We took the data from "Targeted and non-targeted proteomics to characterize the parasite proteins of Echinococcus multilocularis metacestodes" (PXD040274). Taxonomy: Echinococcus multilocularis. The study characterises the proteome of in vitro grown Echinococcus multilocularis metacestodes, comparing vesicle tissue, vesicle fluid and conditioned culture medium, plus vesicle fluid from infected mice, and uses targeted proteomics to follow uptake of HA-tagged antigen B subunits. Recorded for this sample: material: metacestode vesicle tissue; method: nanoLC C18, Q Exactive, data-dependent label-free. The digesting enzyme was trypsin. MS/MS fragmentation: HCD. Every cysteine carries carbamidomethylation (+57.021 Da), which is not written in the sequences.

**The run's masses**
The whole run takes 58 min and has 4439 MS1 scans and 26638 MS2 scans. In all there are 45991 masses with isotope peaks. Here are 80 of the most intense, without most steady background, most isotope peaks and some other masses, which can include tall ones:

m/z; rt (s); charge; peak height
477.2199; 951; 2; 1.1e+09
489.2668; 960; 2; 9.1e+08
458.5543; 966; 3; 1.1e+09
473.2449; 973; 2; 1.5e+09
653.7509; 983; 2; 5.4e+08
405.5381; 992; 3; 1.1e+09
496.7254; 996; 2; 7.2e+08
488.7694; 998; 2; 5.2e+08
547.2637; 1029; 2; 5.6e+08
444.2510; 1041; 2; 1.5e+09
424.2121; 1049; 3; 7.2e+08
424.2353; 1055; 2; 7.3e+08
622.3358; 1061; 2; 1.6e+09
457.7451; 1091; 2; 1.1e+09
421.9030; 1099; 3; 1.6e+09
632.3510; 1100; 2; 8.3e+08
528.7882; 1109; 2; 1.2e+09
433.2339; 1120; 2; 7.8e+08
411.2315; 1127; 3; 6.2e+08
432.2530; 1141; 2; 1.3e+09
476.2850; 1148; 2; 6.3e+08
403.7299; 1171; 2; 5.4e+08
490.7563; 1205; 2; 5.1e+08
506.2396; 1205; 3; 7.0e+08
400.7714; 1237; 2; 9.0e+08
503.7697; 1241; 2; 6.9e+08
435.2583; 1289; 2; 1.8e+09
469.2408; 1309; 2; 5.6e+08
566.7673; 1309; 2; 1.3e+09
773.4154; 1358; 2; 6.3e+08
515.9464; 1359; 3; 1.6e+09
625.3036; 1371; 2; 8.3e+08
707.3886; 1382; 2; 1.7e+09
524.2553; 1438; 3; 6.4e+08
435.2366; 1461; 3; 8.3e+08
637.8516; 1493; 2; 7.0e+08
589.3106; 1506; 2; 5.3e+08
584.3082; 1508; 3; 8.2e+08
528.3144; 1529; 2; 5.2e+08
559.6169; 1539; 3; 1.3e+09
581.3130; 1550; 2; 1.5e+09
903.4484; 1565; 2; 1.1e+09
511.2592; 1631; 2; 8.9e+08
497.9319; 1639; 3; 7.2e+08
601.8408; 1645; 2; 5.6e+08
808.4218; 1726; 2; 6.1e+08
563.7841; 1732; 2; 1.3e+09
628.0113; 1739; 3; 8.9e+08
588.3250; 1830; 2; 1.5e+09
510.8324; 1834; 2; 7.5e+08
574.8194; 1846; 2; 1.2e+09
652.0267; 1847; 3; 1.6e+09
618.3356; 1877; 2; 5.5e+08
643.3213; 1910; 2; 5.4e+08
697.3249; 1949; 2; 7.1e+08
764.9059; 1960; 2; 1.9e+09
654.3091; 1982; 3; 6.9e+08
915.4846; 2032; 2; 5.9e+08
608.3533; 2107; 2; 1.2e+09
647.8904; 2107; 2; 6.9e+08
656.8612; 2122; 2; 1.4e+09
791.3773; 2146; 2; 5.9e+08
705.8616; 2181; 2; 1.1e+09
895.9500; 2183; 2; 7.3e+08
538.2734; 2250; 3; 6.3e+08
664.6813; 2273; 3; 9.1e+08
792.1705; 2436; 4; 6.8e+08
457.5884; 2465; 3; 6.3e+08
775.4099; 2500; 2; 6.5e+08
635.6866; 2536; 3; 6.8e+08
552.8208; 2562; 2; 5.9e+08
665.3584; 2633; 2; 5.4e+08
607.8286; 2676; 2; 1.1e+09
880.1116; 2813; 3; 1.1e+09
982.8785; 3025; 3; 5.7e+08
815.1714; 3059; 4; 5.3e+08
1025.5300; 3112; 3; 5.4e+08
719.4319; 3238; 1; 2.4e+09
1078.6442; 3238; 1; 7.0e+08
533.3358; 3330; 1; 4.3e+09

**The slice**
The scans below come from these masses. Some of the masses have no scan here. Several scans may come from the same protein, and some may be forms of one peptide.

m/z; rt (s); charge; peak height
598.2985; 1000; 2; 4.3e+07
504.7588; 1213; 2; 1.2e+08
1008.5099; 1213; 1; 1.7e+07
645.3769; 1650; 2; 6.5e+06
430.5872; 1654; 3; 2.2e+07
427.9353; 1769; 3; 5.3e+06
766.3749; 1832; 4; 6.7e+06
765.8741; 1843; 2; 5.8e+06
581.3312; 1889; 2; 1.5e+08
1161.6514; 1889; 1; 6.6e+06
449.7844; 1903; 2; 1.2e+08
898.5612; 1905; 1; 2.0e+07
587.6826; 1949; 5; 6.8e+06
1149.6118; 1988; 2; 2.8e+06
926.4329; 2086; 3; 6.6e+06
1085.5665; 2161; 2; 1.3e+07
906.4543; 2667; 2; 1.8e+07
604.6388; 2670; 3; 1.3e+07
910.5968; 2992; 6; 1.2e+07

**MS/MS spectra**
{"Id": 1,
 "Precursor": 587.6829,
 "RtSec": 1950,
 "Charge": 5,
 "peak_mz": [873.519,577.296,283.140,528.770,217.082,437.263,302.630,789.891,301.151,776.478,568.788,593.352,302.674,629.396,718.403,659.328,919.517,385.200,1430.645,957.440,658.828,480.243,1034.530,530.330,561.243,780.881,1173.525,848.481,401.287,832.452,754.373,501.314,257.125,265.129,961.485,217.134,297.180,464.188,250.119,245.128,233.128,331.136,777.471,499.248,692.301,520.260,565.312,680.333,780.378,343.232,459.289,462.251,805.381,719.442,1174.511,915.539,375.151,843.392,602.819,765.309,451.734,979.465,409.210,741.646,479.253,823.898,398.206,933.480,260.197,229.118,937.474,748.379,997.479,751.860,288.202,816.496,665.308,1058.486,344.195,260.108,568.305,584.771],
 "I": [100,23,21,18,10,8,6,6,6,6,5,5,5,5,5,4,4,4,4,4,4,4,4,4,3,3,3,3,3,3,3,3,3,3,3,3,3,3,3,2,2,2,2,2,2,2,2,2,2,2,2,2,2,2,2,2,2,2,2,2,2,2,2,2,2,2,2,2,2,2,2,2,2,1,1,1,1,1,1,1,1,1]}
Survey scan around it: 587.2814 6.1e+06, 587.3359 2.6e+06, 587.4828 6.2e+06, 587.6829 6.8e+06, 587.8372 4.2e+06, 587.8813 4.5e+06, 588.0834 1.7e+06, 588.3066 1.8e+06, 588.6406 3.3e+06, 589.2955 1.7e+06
Peptide call: SENYDRPPVDLSGWYPPGHGDVYRR isolated at M+2, 0.99
Protein: UTP--glucose-1-phosphate uridylyltransferase (EmuJ_000843500, A0A068Y7S5)
Explained peaks: 577.30 is y10^2, 528.77 is y9^2, 217.08 is b2, 568.79 is y10-NH3^2, 593.35 is y4, 659.33 is y11^2 M+1, 385.20 is y10^3, 1430.65 is b13, 658.83 is y11^2, 480.24 is y8^2, 561.24 is internal PPGHGD, 780.88 is y13^2 M+1, 1173.53 is b10, 297.18 is y4^2, 464.19 is internal PGHGD, 520.26 is y9-NH3^2, 780.38 is y13^2, 765.31 is b6, 451.73 is y7^2, 409.21 is internal PPVD, 823.90 is y14^2, 748.38 is y6-NH3, 751.86 is y12^2, 1058.49 is b9

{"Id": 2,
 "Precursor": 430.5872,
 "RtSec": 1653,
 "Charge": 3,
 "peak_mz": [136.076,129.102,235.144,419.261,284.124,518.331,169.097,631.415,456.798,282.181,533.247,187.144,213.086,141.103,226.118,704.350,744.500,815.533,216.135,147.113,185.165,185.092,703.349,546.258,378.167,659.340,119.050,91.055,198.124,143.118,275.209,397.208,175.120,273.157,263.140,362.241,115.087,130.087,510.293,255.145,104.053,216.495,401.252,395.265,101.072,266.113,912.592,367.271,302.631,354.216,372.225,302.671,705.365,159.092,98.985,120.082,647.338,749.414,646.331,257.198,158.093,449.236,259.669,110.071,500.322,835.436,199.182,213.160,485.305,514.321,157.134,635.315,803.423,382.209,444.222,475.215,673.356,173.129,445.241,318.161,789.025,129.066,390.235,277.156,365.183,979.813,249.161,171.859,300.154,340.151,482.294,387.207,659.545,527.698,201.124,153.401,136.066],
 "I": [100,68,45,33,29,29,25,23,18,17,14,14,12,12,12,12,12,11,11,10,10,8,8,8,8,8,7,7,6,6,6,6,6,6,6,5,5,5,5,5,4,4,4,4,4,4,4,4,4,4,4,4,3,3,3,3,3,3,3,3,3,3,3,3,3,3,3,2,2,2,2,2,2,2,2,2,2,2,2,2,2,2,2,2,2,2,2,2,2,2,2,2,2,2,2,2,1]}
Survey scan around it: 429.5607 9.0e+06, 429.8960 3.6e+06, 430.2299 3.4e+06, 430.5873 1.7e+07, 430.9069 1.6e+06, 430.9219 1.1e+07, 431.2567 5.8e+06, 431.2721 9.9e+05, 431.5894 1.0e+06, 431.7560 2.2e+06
Peptide call: YVDPALLVGSKK, 0.99
Protein: UTP--glucose-1-phosphate uridylyltransferase (EmuJ_000843500, A0A068Y7S5)
Explained peaks: 136.08 is Imm-Y, 129.10 is y1-H2O, 235.14 is a2, 419.26 is y4, 284.12 is internal DPA, 518.33 is y5, 169.10 is internal PA, 631.42 is y6, 456.80 is y9^2, 282.18 is internal PAL, 213.09 is internal DP, 141.10 is internal PA-CO, 744.50 is y7, 815.53 is y8, 216.14 is internal SK, 147.11 is y1, 185.17 is internal LV-CO, 185.09 is internal DP-CO, 546.26 is b5, 378.17 is b3, 659.34 is b6, 198.12 is internal SK-H2O, 275.21 is y2, 397.21 is internal DPAL, 273.16 is internal GSK, 263.14 is b2, 362.24 is y3, 130.09 is y1-NH3, 255.15 is internal GSK-H2O, 401.25 is y4-H2O, 395.27 is internal PALL, 912.59 is y9, 372.23 is internal VGSK, 257.20 is y2-H2O, 259.67 is y5^2, 500.32 is y5-H2O, 213.16 is internal LV, 475.22 is b4

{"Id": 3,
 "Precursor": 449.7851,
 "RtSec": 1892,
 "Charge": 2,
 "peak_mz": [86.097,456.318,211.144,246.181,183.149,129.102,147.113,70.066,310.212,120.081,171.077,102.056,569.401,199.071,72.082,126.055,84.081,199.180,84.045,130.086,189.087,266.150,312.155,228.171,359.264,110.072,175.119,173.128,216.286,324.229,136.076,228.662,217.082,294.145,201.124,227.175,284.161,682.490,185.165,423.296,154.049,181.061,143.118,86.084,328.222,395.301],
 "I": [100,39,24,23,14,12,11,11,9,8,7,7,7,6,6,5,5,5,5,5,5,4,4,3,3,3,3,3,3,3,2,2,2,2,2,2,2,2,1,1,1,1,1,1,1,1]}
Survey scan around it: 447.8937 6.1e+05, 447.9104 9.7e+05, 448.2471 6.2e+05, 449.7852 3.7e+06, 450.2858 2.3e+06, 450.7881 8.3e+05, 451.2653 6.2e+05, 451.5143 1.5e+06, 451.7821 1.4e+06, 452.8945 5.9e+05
Peptide call: ESLLPIVK, 0.99
Protein: UTP--glucose-1-phosphate uridylyltransferase (EmuJ_000843500, A0A068Y7S5)
Explained peaks: 86.10 is Imm-L/I, 456.32 is y4, 211.14 is internal LP, 246.18 is y2, 183.15 is internal LP-CO, 129.10 is y1-H2O, 147.11 is y1, 70.07 is Imm-P, 310.21 is internal PIV, 102.06 is a1, 569.40 is y5, 199.07 is b2-H2O, 72.08 is Imm-V, 84.08 is Imm-K-NH3, 199.18 is internal LL-CO, 84.05 is Imm-E-H2O, 130.09 is y1-NH3, 189.09 is a2, 312.16 is b3-H2O, 228.17 is y2-H2O, 359.26 is y3, 173.13 is internal SL-CO, 324.23 is internal LLP, 228.66 is y4^2, 217.08 is b2, 201.12 is internal SL, 227.18 is internal LL, 682.49 is y6, 423.30 is internal LPIV

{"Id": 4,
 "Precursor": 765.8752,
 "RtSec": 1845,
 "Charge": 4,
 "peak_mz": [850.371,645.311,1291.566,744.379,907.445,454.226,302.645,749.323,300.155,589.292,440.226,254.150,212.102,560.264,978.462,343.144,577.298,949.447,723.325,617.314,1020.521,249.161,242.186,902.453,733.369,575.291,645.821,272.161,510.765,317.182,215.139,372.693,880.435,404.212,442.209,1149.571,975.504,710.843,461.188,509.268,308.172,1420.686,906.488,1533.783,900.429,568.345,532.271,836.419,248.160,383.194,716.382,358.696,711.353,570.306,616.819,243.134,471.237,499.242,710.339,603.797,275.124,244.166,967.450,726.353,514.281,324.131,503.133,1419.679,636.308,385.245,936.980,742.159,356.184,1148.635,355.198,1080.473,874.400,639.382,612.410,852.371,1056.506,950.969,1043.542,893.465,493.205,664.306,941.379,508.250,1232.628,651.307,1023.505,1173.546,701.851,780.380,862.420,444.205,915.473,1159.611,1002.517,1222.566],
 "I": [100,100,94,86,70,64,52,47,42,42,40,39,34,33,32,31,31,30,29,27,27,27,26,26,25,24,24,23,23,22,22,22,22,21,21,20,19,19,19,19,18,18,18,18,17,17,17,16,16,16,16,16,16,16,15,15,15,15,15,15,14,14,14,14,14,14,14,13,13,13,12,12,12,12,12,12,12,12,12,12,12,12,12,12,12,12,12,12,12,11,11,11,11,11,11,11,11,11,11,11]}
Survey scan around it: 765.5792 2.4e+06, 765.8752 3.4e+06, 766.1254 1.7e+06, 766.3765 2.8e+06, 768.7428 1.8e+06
Peptide call: ALADHHVYLEGTLLKPNM(ox)VTCGQSCTK isolated at M+1, 0.90
Protein: Fructose-bisphosphate aldolase (FBPA, Q9GP32)
Explained peaks: 645.31 is b6, 744.38 is b7, 907.45 is b8, 454.23 is b8^2, 300.16 is internal LAD, 254.15 is internal GTL-H2O, 617.31 is a6, 1020.52 is b9, 575.29 is b10^2, 272.16 is internal GTL, 510.77 is b9^2, 372.69 is b7^2, 1149.57 is b10, 461.19 is internal ADHH, 1533.78 is b14, 248.16 is y2, 716.38 is a7, 603.80 is b11^2, 324.13 is internal ADH, 385.25 is internal GTLL, 941.38 is y8, 508.25 is b5, 701.85 is b13-H2O^2, 1002.52 is b9-H2O

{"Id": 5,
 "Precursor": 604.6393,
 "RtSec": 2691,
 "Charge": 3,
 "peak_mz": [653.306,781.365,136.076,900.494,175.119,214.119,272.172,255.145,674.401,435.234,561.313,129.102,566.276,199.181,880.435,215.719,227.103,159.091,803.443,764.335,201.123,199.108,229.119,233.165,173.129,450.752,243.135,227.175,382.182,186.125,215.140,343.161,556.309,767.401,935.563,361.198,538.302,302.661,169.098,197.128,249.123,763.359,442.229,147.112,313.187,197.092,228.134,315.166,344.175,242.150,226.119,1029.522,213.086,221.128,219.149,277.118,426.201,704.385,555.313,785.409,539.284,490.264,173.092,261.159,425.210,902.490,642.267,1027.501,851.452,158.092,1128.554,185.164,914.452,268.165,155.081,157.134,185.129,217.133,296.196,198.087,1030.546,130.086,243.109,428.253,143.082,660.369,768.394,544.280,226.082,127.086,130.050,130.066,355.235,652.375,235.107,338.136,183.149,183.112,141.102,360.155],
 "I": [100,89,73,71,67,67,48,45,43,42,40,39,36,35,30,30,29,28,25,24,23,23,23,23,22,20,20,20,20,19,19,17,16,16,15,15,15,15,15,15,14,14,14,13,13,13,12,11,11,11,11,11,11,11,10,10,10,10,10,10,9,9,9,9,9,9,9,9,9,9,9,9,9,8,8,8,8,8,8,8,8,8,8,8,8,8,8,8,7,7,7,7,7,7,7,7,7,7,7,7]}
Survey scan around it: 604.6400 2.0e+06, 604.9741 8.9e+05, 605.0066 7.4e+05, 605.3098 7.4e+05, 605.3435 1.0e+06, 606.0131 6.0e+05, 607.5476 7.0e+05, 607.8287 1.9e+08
Peptide call: VNVEIETFVQSMYPR, 0.99
Protein: UTP--glucose-1-phosphate uridylyltransferase (EmuJ_000843500, A0A068Y7S5)
Explained peaks: 653.31 is y5, 781.37 is y6, 136.08 is Imm-Y, 175.12 is y1, 214.12 is b2, 272.17 is y2, 255.15 is y2-NH3, 435.23 is y3, 566.28 is y4, 880.44 is y7, 764.34 is y6-NH3, 201.12 is internal VE-CO, 229.12 is internal VE, 243.14 is internal EI, 382.18 is y6-H2O^2, 186.13 is a2, 215.14 is internal EI-CO, 343.16 is internal NVE, 249.12 is internal TF, 763.36 is y6-H2O, 442.23 is b4, 313.19 is b3, 197.09 is b2-NH3, 228.13 is internal VQ, 315.17 is internal VQS, 221.13 is internal TF-CO, 555.31 is b5, 785.41 is b7, 1027.50 is y8, 158.09 is y1-NH3, 1128.55 is y9

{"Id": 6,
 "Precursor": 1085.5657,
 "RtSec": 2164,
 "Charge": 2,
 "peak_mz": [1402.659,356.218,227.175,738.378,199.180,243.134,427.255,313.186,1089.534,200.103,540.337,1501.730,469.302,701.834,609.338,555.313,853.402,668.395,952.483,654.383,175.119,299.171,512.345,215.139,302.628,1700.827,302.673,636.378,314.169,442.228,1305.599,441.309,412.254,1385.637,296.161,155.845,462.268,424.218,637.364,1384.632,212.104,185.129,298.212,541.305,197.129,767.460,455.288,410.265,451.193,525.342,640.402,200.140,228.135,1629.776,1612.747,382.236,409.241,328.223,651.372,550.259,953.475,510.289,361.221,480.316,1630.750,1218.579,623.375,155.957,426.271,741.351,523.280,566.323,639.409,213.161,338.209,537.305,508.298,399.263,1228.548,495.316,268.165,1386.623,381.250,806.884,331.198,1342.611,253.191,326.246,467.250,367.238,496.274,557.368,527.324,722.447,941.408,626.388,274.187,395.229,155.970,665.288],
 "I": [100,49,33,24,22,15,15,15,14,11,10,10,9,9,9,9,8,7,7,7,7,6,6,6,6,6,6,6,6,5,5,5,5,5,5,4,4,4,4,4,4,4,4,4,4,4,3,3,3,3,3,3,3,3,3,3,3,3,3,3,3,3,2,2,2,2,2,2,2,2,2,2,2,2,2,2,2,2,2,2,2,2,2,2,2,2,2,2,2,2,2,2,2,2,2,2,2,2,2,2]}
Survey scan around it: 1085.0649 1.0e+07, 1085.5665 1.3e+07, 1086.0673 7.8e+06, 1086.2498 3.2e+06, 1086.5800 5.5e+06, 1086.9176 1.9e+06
Peptide call: LLEIAQVPSEHVDEFTSVR isolated at M+1, 0.99
Protein: UTP--glucose-1-phosphate uridylyltransferase (EmuJ_000843500, A0A068Y7S5)
Explained peaks: 1402.66 is y12, 356.22 is b3, 227.18 is b2, 738.38 is y6, 199.18 is a2, 243.13 is internal LE, 427.26 is internal LEIA, 313.19 is internal IAQ, 1089.53 is y9, 200.10 is internal AQ, 540.34 is b5, 1501.73 is y13, 469.30 is b4, 701.83 is y12^2, 609.34 is y5, 853.40 is y7, 668.40 is b6, 952.48 is y8, 175.12 is y1, 299.17 is internal AQV, 512.35 is a5, 215.14 is internal LE-CO, 1700.83 is y15, 314.17 is internal EIA, 442.23 is internal EIAQ, 1305.60 is y11, 441.31 is a4, 412.25 is internal IAQV, 1385.64 is y12-NH3, 296.16 is internal EIA-H2O, 462.27 is y4, 185.13 is internal IA, 197.13 is internal VP, 767.46 is b7, 451.19 is internal PSEH, 640.40 is a6, 200.14 is internal QV-CO, 228.14 is internal QV, 1629.78 is y14, 1612.75 is y14-NH3, 328.22 is a3, 651.37 is b6-NH3, 550.26 is internal PSEHV, 361.22 is y3, 1218.58 is y10, 338.21 is b3-H2O, 806.88 is y14-NH3^2, 274.19 is y2, 665.29 is internal PSEHVD

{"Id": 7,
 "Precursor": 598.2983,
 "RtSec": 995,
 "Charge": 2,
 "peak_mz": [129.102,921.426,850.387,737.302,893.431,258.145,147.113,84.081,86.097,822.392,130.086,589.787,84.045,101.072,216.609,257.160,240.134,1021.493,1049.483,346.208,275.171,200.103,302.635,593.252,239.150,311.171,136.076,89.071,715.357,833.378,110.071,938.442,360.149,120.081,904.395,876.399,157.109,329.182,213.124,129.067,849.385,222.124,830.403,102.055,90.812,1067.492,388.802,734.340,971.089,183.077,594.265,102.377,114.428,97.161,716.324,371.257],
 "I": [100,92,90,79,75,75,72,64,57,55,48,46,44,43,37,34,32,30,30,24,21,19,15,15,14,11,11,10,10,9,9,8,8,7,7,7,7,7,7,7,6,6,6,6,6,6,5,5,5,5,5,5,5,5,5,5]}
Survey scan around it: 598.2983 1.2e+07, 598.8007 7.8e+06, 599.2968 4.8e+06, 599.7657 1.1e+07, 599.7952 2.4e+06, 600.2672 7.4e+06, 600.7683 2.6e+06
Peptide call: RFCESGLAQK, 0.99
Protein: UTP--glucose-1-phosphate uridylyltransferase (EmuJ_000843500, A0A068Y7S5)
Explained peaks: 129.10 is y1-H2O, 921.43 is b8, 850.39 is b7, 737.30 is b6, 893.43 is a8, 258.15 is y2-NH3, 147.11 is y1, 84.08 is Imm-K-NH3, 86.10 is Imm-L/I, 822.39 is a7, 130.09 is y1-NH3, 589.79 is p-NH3^2, 84.05 is Imm-E-H2O, 101.07 is Imm-Q, 257.16 is y2-H2O, 1021.49 is a9, 1049.48 is b9, 346.21 is y3, 275.17 is y2, 200.10 is internal AQ, 593.25 is b4, 715.36 is y7-NH3, 360.15 is b6-H2O^2, 120.08 is Imm-F, 904.40 is b8-NH3, 329.18 is y3-NH3, 102.06 is Imm-E

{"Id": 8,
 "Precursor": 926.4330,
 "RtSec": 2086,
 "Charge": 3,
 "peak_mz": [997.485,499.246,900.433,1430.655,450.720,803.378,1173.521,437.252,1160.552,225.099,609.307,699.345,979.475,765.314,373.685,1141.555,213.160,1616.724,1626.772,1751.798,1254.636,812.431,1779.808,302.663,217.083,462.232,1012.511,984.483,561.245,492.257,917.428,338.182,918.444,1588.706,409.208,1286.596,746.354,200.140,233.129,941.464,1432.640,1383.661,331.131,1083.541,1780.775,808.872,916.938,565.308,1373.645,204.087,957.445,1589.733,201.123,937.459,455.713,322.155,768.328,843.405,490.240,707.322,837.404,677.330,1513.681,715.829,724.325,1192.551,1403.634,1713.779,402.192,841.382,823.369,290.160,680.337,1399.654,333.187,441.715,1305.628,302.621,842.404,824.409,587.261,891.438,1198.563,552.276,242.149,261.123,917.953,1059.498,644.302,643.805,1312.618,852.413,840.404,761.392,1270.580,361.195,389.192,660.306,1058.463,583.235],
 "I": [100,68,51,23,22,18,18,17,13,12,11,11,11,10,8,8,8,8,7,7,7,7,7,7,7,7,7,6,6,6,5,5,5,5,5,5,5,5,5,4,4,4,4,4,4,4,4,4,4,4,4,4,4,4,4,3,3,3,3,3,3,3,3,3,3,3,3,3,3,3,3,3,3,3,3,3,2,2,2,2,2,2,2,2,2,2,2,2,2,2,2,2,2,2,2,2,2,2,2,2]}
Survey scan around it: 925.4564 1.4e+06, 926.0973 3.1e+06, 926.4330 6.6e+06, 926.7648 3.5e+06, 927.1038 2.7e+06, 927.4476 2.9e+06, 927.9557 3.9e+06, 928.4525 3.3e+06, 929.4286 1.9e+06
Peptide call: SENYDRPPVDLSGWYPPGHGDVYR isolated at M+1, 0.99
Protein: UTP--glucose-1-phosphate uridylyltransferase (EmuJ_000843500, A0A068Y7S5)
Explained peaks: 997.49 is y9, 499.25 is y9^2, 900.43 is y8, 1430.66 is b13, 450.72 is y8^2, 803.38 is y7, 1173.52 is b10, 437.25 is y3, 1160.55 is y10, 609.31 is y5, 979.48 is y9-H2O, 765.31 is b6, 373.69 is y6^2, 1616.72 is b14, 1751.80 is a15, 1779.81 is b15, 217.08 is b2, 561.25 is internal PPGHGD, 338.18 is y2, 409.21 is internal PPVD, 1286.60 is b11, 746.35 is y6, 233.13 is internal YP-CO, 331.13 is b3, 808.87 is b14^2, 1373.65 is b12, 201.12 is internal LS, 490.24 is y9-H2O^2, 707.32 is b13-NH3^2, 715.83 is b13^2, 1403.63 is y12, 402.19 is y7^2, 441.72 is y8-H2O^2, 587.26 is b10^2, 552.28 is y4, 261.12 is internal YP, 644.30 is b11^2 M+1, 643.81 is b11^2, 389.19 is internal PPGH

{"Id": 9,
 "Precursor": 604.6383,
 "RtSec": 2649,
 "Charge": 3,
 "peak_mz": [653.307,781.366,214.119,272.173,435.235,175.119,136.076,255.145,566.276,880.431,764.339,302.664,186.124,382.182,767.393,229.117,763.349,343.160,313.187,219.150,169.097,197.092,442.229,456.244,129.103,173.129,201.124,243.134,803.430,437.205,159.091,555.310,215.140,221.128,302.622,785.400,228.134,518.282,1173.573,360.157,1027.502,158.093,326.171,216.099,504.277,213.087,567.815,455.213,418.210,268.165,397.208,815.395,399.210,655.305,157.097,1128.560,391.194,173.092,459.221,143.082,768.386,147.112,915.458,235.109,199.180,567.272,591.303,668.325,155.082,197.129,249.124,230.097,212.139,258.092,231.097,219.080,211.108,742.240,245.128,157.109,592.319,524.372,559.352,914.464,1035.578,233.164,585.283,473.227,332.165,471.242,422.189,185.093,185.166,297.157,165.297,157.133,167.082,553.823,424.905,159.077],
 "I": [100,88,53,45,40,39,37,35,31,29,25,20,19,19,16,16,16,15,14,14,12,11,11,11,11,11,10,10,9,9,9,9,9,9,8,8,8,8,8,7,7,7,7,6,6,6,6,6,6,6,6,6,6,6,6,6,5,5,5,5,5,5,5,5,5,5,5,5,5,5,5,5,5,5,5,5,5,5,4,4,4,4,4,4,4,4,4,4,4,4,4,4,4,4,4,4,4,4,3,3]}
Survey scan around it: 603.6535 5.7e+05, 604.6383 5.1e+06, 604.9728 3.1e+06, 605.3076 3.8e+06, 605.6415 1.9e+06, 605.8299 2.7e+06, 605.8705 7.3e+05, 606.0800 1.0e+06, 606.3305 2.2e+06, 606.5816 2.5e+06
The same precursor as scan 5. Shared peaks include that scan's y2, y3, y4, y5, y6, y7, y8 and y9.
Peptide call: VNVEIETFVQSMYPR, 0.99
Protein: UTP--glucose-1-phosphate uridylyltransferase (EmuJ_000843500, A0A068Y7S5)
Explained peaks: 653.31 is y5, 781.37 is y6, 214.12 is b2, 272.17 is y2, 435.24 is y3, 175.12 is y1, 136.08 is Imm-Y, 255.15 is y2-NH3, 566.28 is y4, 880.43 is y7, 764.34 is y6-NH3, 186.12 is a2, 382.18 is y6-H2O^2, 767.39 is b7-H2O, 229.12 is internal VE, 763.35 is y6-H2O, 343.16 is internal NVE, 313.19 is b3, 197.09 is b2-NH3, 442.23 is b4, 456.24 is internal NVEI, 201.12 is internal VE-CO, 243.13 is internal EI, 555.31 is b5, 215.14 is internal EI-CO, 221.13 is internal TF-CO, 785.40 is b7, 228.13 is internal VQ, 1027.50 is y8, 158.09 is y1-NH3, 216.10 is internal QS, 213.09 is internal ET-H2O, 418.21 is y3-NH3, 1128.56 is y9, 249.12 is internal TF, 231.10 is internal ET, 219.08 is internal SM, 211.11 is internal VE-H2O, 157.11 is y1-H2O, 914.46 is b8-H2O, 473.23 is internal EIET, 471.24 is internal VEIE

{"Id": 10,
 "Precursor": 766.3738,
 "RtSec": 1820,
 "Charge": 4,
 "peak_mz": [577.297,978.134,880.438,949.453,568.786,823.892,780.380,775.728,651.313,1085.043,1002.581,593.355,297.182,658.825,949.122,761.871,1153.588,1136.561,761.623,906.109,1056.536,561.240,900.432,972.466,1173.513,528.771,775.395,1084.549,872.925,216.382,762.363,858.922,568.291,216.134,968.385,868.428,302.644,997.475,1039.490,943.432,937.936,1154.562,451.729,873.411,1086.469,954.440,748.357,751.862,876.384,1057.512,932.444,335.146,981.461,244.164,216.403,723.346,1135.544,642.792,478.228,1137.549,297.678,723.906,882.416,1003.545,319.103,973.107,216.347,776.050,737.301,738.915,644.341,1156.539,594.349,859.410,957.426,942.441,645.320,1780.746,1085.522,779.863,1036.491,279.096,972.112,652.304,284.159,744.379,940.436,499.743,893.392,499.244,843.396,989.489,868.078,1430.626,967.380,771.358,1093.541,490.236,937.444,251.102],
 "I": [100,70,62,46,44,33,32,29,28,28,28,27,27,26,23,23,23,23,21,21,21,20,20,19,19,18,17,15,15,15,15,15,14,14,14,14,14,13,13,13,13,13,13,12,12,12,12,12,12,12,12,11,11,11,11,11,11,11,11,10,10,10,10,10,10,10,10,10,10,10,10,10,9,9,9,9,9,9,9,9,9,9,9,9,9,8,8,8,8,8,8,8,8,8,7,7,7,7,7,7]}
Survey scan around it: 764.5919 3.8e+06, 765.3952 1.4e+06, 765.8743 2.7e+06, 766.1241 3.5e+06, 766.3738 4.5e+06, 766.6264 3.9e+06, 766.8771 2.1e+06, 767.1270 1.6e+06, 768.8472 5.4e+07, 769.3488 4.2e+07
Peptide call: KSENYDRPPVDLSGWYPPGHGDVYRR isolated at M+2, 0.99
Protein: UTP--glucose-1-phosphate uridylyltransferase (EmuJ_000843500, A0A068Y7S5)
Explained peaks: 577.30 is y10^2, 978.13 is y25^3, 880.44 is y15^2, 949.45 is y24^3 M+1, 568.79 is y10-NH3^2, 823.89 is y14^2, 780.38 is y13^2, 775.73 is y20^3 M+1, 651.31 is b11^2, 1085.04 is y19^2 M+1, 593.36 is y4, 297.18 is y4^2, 658.83 is y11^2, 949.12 is y24^3, 761.87 is p-NH3^4 M+1, 1153.59 is y10, 1136.56 is y10-NH3, 761.62 is p-NH3^4, 906.11 is y23^3, 1056.54 is y9, 561.24 is internal PPGHGD, 972.47 is b8-H2O, 528.77 is y9^2, 775.40 is y20^3, 1084.55 is y19^2, 872.93 is b15^2, 568.29 is y10-H2O^2, 216.13 is b2, 302.64 is b5-H2O^2, 1039.49 is y9-NH3, 937.94 is y16^2, 451.73 is y7^2, 954.44 is b16^2, 751.86 is y12^2, 876.38 is b7-NH3, 723.35 is y19^3, 642.79 is b11-NH3^2, 737.30 is b6, 942.44 is y8-NH3, 779.86 is b14^2, 279.10 is internal YD, 868.08 is y22^3, 771.36 is b14-NH3^2, 251.10 is internal YD-CO

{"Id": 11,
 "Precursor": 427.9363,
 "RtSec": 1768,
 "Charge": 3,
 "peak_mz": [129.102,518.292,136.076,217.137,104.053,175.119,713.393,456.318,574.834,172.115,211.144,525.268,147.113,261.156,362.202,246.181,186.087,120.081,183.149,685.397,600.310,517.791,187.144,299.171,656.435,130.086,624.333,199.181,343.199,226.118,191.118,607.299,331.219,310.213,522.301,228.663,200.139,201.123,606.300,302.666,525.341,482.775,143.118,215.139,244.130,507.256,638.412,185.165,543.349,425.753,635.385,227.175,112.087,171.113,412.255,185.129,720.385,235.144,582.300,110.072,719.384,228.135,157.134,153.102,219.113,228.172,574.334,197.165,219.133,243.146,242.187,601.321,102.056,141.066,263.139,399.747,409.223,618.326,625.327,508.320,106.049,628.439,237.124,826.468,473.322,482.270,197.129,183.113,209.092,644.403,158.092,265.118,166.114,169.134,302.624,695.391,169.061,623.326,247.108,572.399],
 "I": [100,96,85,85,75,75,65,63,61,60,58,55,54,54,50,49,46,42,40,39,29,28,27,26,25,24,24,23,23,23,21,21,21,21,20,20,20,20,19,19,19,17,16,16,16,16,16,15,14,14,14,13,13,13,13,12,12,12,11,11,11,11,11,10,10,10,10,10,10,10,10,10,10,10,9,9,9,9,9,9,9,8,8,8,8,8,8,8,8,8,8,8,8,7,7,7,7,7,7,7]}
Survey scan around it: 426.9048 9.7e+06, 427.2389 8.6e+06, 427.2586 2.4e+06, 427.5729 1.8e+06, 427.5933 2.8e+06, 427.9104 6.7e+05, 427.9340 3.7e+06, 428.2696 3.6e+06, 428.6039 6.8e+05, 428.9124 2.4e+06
Compared with scan 3, the neutral mass is about 383.23 Da heavier. Recurring here: that scan's y1, y2, y4 and y4^2. Shifted by that mass: scan 3's b2 to 600.31 (b5 here).
Peptide call: LNRESLLPIVK, 0.99
Protein: UTP--glucose-1-phosphate uridylyltransferase (EmuJ_000843500, A0A068Y7S5)
Explained peaks: 129.10 is y1-H2O, 713.39 is b6, 456.32 is y4, 147.11 is y1, 246.18 is y2, 685.40 is a6, 600.31 is b5, 130.09 is y1-NH3, 228.66 is y4^2, 200.14 is a2, 112.09 is Imm-R-NH3, 582.30 is b5-H2O, 228.14 is b2, 228.17 is y2-H2O, 102.06 is Imm-E
Likely also present: KLTLSLVYTNK, charge 3, m/z 427.26; its peaks: 242.19 is b2, 261.16 is y2, 362.20 is y3, 525.27 is y4, 543.35 is b5, 624.33 is y5, 656.44 is b6

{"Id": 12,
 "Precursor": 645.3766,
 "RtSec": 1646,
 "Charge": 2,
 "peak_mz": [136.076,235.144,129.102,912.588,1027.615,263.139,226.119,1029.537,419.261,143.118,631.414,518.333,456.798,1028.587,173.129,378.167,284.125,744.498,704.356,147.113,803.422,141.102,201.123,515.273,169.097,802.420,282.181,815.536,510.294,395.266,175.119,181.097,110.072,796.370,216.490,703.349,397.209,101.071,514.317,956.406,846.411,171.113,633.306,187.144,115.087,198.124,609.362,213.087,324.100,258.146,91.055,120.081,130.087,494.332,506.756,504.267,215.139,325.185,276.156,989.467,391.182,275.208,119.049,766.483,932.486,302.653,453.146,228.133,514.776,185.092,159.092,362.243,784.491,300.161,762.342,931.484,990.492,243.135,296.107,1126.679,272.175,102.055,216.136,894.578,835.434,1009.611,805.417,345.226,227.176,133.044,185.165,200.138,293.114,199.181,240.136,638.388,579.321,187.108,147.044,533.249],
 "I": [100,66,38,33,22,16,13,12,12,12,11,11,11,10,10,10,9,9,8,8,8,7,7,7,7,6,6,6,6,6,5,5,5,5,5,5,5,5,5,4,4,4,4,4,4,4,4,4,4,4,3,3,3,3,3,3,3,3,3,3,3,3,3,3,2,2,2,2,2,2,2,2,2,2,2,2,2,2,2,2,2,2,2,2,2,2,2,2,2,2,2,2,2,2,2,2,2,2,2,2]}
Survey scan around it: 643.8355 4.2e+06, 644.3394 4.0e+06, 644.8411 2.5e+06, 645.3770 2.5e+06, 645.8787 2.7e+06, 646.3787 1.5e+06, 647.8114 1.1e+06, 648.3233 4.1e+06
Same neutral mass as scan 2, in a different charge state and at about the same time. Recurring here: scan 2's y3, y4, y5, y6, y7, y8, y9 and y9^2.
Peptide call: YVDPALLVGSKK, 0.99
Protein: UTP--glucose-1-phosphate uridylyltransferase (EmuJ_000843500, A0A068Y7S5)
Explained peaks: 136.08 is Imm-Y, 235.14 is a2, 129.10 is y1-H2O, 912.59 is y9, 1027.62 is y10, 263.14 is b2, 419.26 is y4, 631.41 is y6, 518.33 is y5, 456.80 is y9^2, 378.17 is b3, 284.13 is internal DPA, 744.50 is y7, 147.11 is y1, 141.10 is internal PA-CO, 169.10 is internal PA, 282.18 is internal PAL, 815.54 is y8, 395.27 is internal PALL, 397.21 is internal DPAL, 198.12 is internal SK-H2O, 213.09 is internal DP, 130.09 is y1-NH3, 494.33 is internal PALLV, 275.21 is y2, 185.09 is internal DP-CO, 362.24 is y3, 1126.68 is y11, 216.14 is internal SK, 894.58 is y9-H2O, 1009.61 is y10-H2O, 227.18 is internal LL, 199.18 is internal LL-CO

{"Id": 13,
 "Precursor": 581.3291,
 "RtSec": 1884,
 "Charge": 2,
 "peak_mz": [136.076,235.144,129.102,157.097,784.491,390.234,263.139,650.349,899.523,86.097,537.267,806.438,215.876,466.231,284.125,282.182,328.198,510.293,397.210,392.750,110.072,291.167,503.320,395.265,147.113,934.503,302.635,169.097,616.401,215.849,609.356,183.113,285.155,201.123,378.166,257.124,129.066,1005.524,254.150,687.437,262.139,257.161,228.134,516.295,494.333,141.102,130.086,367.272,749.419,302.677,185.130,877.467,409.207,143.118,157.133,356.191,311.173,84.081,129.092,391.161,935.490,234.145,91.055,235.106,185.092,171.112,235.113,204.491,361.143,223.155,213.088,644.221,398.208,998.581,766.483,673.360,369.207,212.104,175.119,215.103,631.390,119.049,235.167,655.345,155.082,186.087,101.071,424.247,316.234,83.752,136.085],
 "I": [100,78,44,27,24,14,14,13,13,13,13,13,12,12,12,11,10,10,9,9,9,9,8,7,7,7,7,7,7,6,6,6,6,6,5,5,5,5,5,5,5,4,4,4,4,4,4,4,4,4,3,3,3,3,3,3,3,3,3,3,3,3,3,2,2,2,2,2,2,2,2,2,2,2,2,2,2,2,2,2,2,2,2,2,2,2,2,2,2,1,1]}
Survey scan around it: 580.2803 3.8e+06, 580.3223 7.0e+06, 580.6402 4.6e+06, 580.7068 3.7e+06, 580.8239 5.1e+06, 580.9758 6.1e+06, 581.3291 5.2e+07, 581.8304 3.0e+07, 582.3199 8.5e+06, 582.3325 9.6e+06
Relative to scan 12, this peptide measures about 128.10 Da lighter. Shared peaks include scan 12's b2, b3 and y1. Shifted by that mass: scan 12's y3 to 234.15 (y2 here), y4 to 291.17 (y3 here), y5 to 390.23 (y4 here), y6 to 503.32 (y5 here), y7 to 616.40 (y6 here).
Peptide call: YVDPALLVGSK, 0.99
Protein: UTP--glucose-1-phosphate uridylyltransferase (EmuJ_000843500, A0A068Y7S5)
Explained peaks: 136.08 is Imm-Y, 235.14 is a2, 129.10 is y1-H2O, 157.10 is internal VG, 784.49 is y8, 390.23 is y4, 263.14 is b2, 899.52 is y9, 86.10 is Imm-L/I, 284.13 is internal DPA, 282.18 is internal PAL, 397.21 is internal DPAL, 392.75 is y8^2, 291.17 is y3, 503.32 is y5, 395.27 is internal PALL, 147.11 is y1, 169.10 is internal PA, 616.40 is y6, 378.17 is b3, 687.44 is y7, 494.33 is internal PALLV, 141.10 is internal PA-CO, 130.09 is y1-NH3, 185.13 is internal AL, 157.13 is internal AL-CO, 84.08 is Imm-K-NH3, 234.15 is y2, 185.09 is internal DP-CO, 213.09 is internal DP, 998.58 is y10, 766.48 is y8-H2O, 215.10 is internal VD

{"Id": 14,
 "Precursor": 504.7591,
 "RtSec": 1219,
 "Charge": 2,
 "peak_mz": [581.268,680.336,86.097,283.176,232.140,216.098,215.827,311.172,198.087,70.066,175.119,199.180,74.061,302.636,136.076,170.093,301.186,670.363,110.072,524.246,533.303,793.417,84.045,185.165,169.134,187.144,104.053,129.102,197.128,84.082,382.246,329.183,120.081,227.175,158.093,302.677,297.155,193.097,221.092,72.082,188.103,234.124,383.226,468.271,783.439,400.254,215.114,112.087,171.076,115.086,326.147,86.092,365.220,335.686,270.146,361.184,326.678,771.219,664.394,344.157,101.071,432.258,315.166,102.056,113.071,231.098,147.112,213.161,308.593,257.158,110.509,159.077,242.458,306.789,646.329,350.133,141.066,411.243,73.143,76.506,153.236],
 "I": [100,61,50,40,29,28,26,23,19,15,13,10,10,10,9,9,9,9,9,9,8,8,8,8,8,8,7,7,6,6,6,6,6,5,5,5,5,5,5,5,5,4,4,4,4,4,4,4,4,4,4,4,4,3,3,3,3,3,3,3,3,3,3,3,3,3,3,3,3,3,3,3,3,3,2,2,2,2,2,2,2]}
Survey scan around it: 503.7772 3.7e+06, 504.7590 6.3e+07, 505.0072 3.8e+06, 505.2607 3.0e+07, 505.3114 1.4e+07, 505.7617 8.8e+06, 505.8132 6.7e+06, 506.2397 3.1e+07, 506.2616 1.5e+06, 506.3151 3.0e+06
Peptide call: GGTLVGYEGR, 0.99
Protein: UTP--glucose-1-phosphate uridylyltransferase (EmuJ_000843500, A0A068Y7S5)
Explained peaks: 581.27 is y5, 680.34 is y6, 86.10 is Imm-L/I, 232.14 is y2, 216.10 is b3, 311.17 is b4-H2O, 198.09 is b3-H2O, 175.12 is y1, 74.06 is Imm-T, 136.08 is Imm-Y, 301.19 is a4, 524.25 is y4, 793.42 is y7, 84.05 is Imm-E-H2O, 185.17 is internal LV-CO, 329.18 is b4, 158.09 is y1-NH3, 193.10 is internal GY-CO, 221.09 is internal GY, 72.08 is Imm-V, 188.10 is a3, 215.11 is y2-NH3, 112.09 is Imm-R-NH3, 361.18 is y3, 344.16 is y3-NH3, 102.06 is Imm-E, 213.16 is internal LV, 159.08 is internal GT, 350.13 is internal GYE, 141.07 is internal GT-H2O

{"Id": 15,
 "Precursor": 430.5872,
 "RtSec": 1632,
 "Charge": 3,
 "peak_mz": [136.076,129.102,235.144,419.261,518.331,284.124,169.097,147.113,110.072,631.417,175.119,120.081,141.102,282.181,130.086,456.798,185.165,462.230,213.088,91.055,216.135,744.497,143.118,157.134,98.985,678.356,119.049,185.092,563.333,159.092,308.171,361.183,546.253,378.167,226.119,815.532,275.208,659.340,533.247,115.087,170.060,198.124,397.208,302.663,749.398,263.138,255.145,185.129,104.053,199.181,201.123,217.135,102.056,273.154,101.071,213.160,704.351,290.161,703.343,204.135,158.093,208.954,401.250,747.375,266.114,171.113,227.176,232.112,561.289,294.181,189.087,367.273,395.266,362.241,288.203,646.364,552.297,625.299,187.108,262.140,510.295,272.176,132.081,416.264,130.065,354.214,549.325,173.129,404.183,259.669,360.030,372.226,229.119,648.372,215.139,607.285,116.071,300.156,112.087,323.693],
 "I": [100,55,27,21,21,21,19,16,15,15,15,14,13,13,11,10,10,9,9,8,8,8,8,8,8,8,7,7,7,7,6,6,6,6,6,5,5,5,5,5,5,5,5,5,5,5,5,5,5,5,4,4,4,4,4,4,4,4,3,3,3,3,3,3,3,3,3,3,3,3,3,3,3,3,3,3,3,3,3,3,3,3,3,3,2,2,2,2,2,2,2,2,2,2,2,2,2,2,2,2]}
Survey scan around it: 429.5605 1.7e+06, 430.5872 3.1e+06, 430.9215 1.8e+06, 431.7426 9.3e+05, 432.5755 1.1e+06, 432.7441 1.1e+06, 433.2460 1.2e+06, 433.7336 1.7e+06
The same precursor as scan 2 and at about the same time. Recurring here: that scan's y3, y4, y5, y5^2, y6, y7, y8 and y9^2.
Peptide call: YVDPALLVGSKK, 0.99
Protein: UTP--glucose-1-phosphate uridylyltransferase (EmuJ_000843500, A0A068Y7S5)
Explained peaks: 136.08 is Imm-Y, 129.10 is y1-H2O, 235.14 is a2, 419.26 is y4, 518.33 is y5, 284.12 is internal DPA, 147.11 is y1, 631.42 is y6, 282.18 is internal PAL, 130.09 is y1-NH3, 456.80 is y9^2, 744.50 is y7, 546.25 is b5, 378.17 is b3, 815.53 is y8, 275.21 is y2, 659.34 is b6, 397.21 is internal DPAL, 263.14 is b2, 255.15 is internal GSK-H2O, 273.15 is internal GSK, 401.25 is y4-H2O, 395.27 is internal PALL, 362.24 is y3, 259.67 is y5^2, 372.23 is internal VGSK

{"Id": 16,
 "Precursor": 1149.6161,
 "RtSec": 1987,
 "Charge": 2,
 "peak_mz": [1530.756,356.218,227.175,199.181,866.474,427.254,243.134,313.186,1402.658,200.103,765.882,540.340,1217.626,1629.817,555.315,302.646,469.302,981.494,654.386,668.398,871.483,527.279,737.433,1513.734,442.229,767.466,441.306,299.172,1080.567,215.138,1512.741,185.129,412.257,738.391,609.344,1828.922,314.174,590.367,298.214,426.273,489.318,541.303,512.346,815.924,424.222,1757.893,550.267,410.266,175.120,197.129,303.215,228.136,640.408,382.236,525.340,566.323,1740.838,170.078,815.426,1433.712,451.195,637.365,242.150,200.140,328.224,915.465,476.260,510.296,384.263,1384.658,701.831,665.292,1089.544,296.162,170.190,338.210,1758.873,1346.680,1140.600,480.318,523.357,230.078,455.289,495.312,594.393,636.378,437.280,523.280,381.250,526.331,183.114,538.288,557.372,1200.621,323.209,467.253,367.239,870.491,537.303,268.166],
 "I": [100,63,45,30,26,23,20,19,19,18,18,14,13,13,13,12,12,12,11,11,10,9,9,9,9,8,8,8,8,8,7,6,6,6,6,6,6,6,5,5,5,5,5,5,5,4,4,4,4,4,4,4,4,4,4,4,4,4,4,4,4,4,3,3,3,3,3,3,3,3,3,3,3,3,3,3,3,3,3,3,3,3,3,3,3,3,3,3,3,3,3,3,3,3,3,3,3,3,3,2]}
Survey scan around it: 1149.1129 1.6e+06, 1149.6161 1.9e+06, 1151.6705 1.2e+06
Peptide call: LLEIAQVPSEHVDEFTSVRK isolated at M+1, 0.99
Protein: UTP--glucose-1-phosphate uridylyltransferase (EmuJ_000843500, A0A068Y7S5)
Explained peaks: 1530.76 is y13, 356.22 is b3, 227.18 is b2, 199.18 is a2, 866.47 is y7, 427.25 is internal LEIA, 243.13 is internal LE, 313.19 is internal IAQ, 200.10 is internal AQ, 765.88 is y13^2, 540.34 is b5, 1217.63 is y10, 1629.82 is y14, 469.30 is b4, 981.49 is y8, 668.40 is b6, 737.43 is y6, 1513.73 is y13-NH3, 442.23 is internal EIAQ, 767.47 is b7, 441.31 is a4, 299.17 is internal AQV, 1080.57 is y9, 215.14 is internal LE-CO, 1512.74 is y13-H2O, 185.13 is internal IA, 412.26 is internal IAQV, 1828.92 is y16, 314.17 is internal EIA, 590.37 is y5, 489.32 is y4, 512.35 is a5, 815.92 is y14^2 M+1, 1757.89 is y15, 197.13 is internal VP, 303.22 is y2, 228.14 is internal QV, 640.41 is a6, 1740.84 is y15-NH3, 815.43 is y14^2, 1433.71 is y12, 451.20 is internal PSEH, 200.14 is internal QV-CO, 328.22 is a3, 665.29 is internal PSEHVD, 296.16 is internal EIA-H2O, 338.21 is b3-H2O, 1346.68 is y11, 1140.60 is p-NH3^2, 1200.62 is b11-NH3

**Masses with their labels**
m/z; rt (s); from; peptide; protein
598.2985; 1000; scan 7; RFCESGLAQK; UTP--glucose-1-phosphate uridylyltransferase (A0A068Y7S5)
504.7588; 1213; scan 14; GGTLVGYEGR; UTP--glucose-1-phosphate uridylyltransferase (A0A068Y7S5)
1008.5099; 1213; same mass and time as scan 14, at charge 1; GGTLVGYEGR; UTP--glucose-1-phosphate uridylyltransferase (A0A068Y7S5)
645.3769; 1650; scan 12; YVDPALLVGSKK; UTP--glucose-1-phosphate uridylyltransferase (A0A068Y7S5)
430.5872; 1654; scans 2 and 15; YVDPALLVGSKK; UTP--glucose-1-phosphate uridylyltransferase (A0A068Y7S5)
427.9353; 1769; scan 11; LNRESLLPIVK; UTP--glucose-1-phosphate uridylyltransferase (A0A068Y7S5)
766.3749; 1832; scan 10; KSENYDRPPVDLSGWYPPGHGDVYRR isolated at M+2; UTP--glucose-1-phosphate uridylyltransferase (A0A068Y7S5)
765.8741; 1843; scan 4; ALADHHVYLEGTLLKPNM(ox)VTCGQSCTK isolated at M+1; FBPA
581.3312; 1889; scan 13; YVDPALLVGSK; UTP--glucose-1-phosphate uridylyltransferase (A0A068Y7S5)
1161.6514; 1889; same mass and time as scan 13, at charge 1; YVDPALLVGSK; UTP--glucose-1-phosphate uridylyltransferase (A0A068Y7S5)
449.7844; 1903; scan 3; ESLLPIVK; UTP--glucose-1-phosphate uridylyltransferase (A0A068Y7S5)
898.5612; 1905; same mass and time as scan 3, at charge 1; ESLLPIVK; UTP--glucose-1-phosphate uridylyltransferase (A0A068Y7S5)
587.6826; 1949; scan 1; SENYDRPPVDLSGWYPPGHGDVYRR isolated at M+2; UTP--glucose-1-phosphate uridylyltransferase (A0A068Y7S5)
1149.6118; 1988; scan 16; LLEIAQVPSEHVDEFTSVRK isolated at M+1; UTP--glucose-1-phosphate uridylyltransferase (A0A068Y7S5)
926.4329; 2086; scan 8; SENYDRPPVDLSGWYPPGHGDVYR isolated at M+1; UTP--glucose-1-phosphate uridylyltransferase (A0A068Y7S5)
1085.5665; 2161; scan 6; LLEIAQVPSEHVDEFTSVR isolated at M+1; UTP--glucose-1-phosphate uridylyltransferase (A0A068Y7S5)
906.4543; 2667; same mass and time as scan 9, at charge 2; VNVEIETFVQSMYPR; UTP--glucose-1-phosphate uridylyltransferase (A0A068Y7S5)
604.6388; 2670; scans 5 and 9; VNVEIETFVQSMYPR; UTP--glucose-1-phosphate uridylyltransferase (A0A068Y7S5)
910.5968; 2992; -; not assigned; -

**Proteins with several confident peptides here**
- Scans 1, 2, 3, 5, 6, 7, 8, 9, 10, 11, 12, 13, 14, 15 and 16: 12 peptides of UTP--glucose-1-phosphate uridylyltransferase (EmuJ_000843500, A0A068Y7S5). These scans cover residues 167-238, 291-300 and 303-322 of its 507 residues.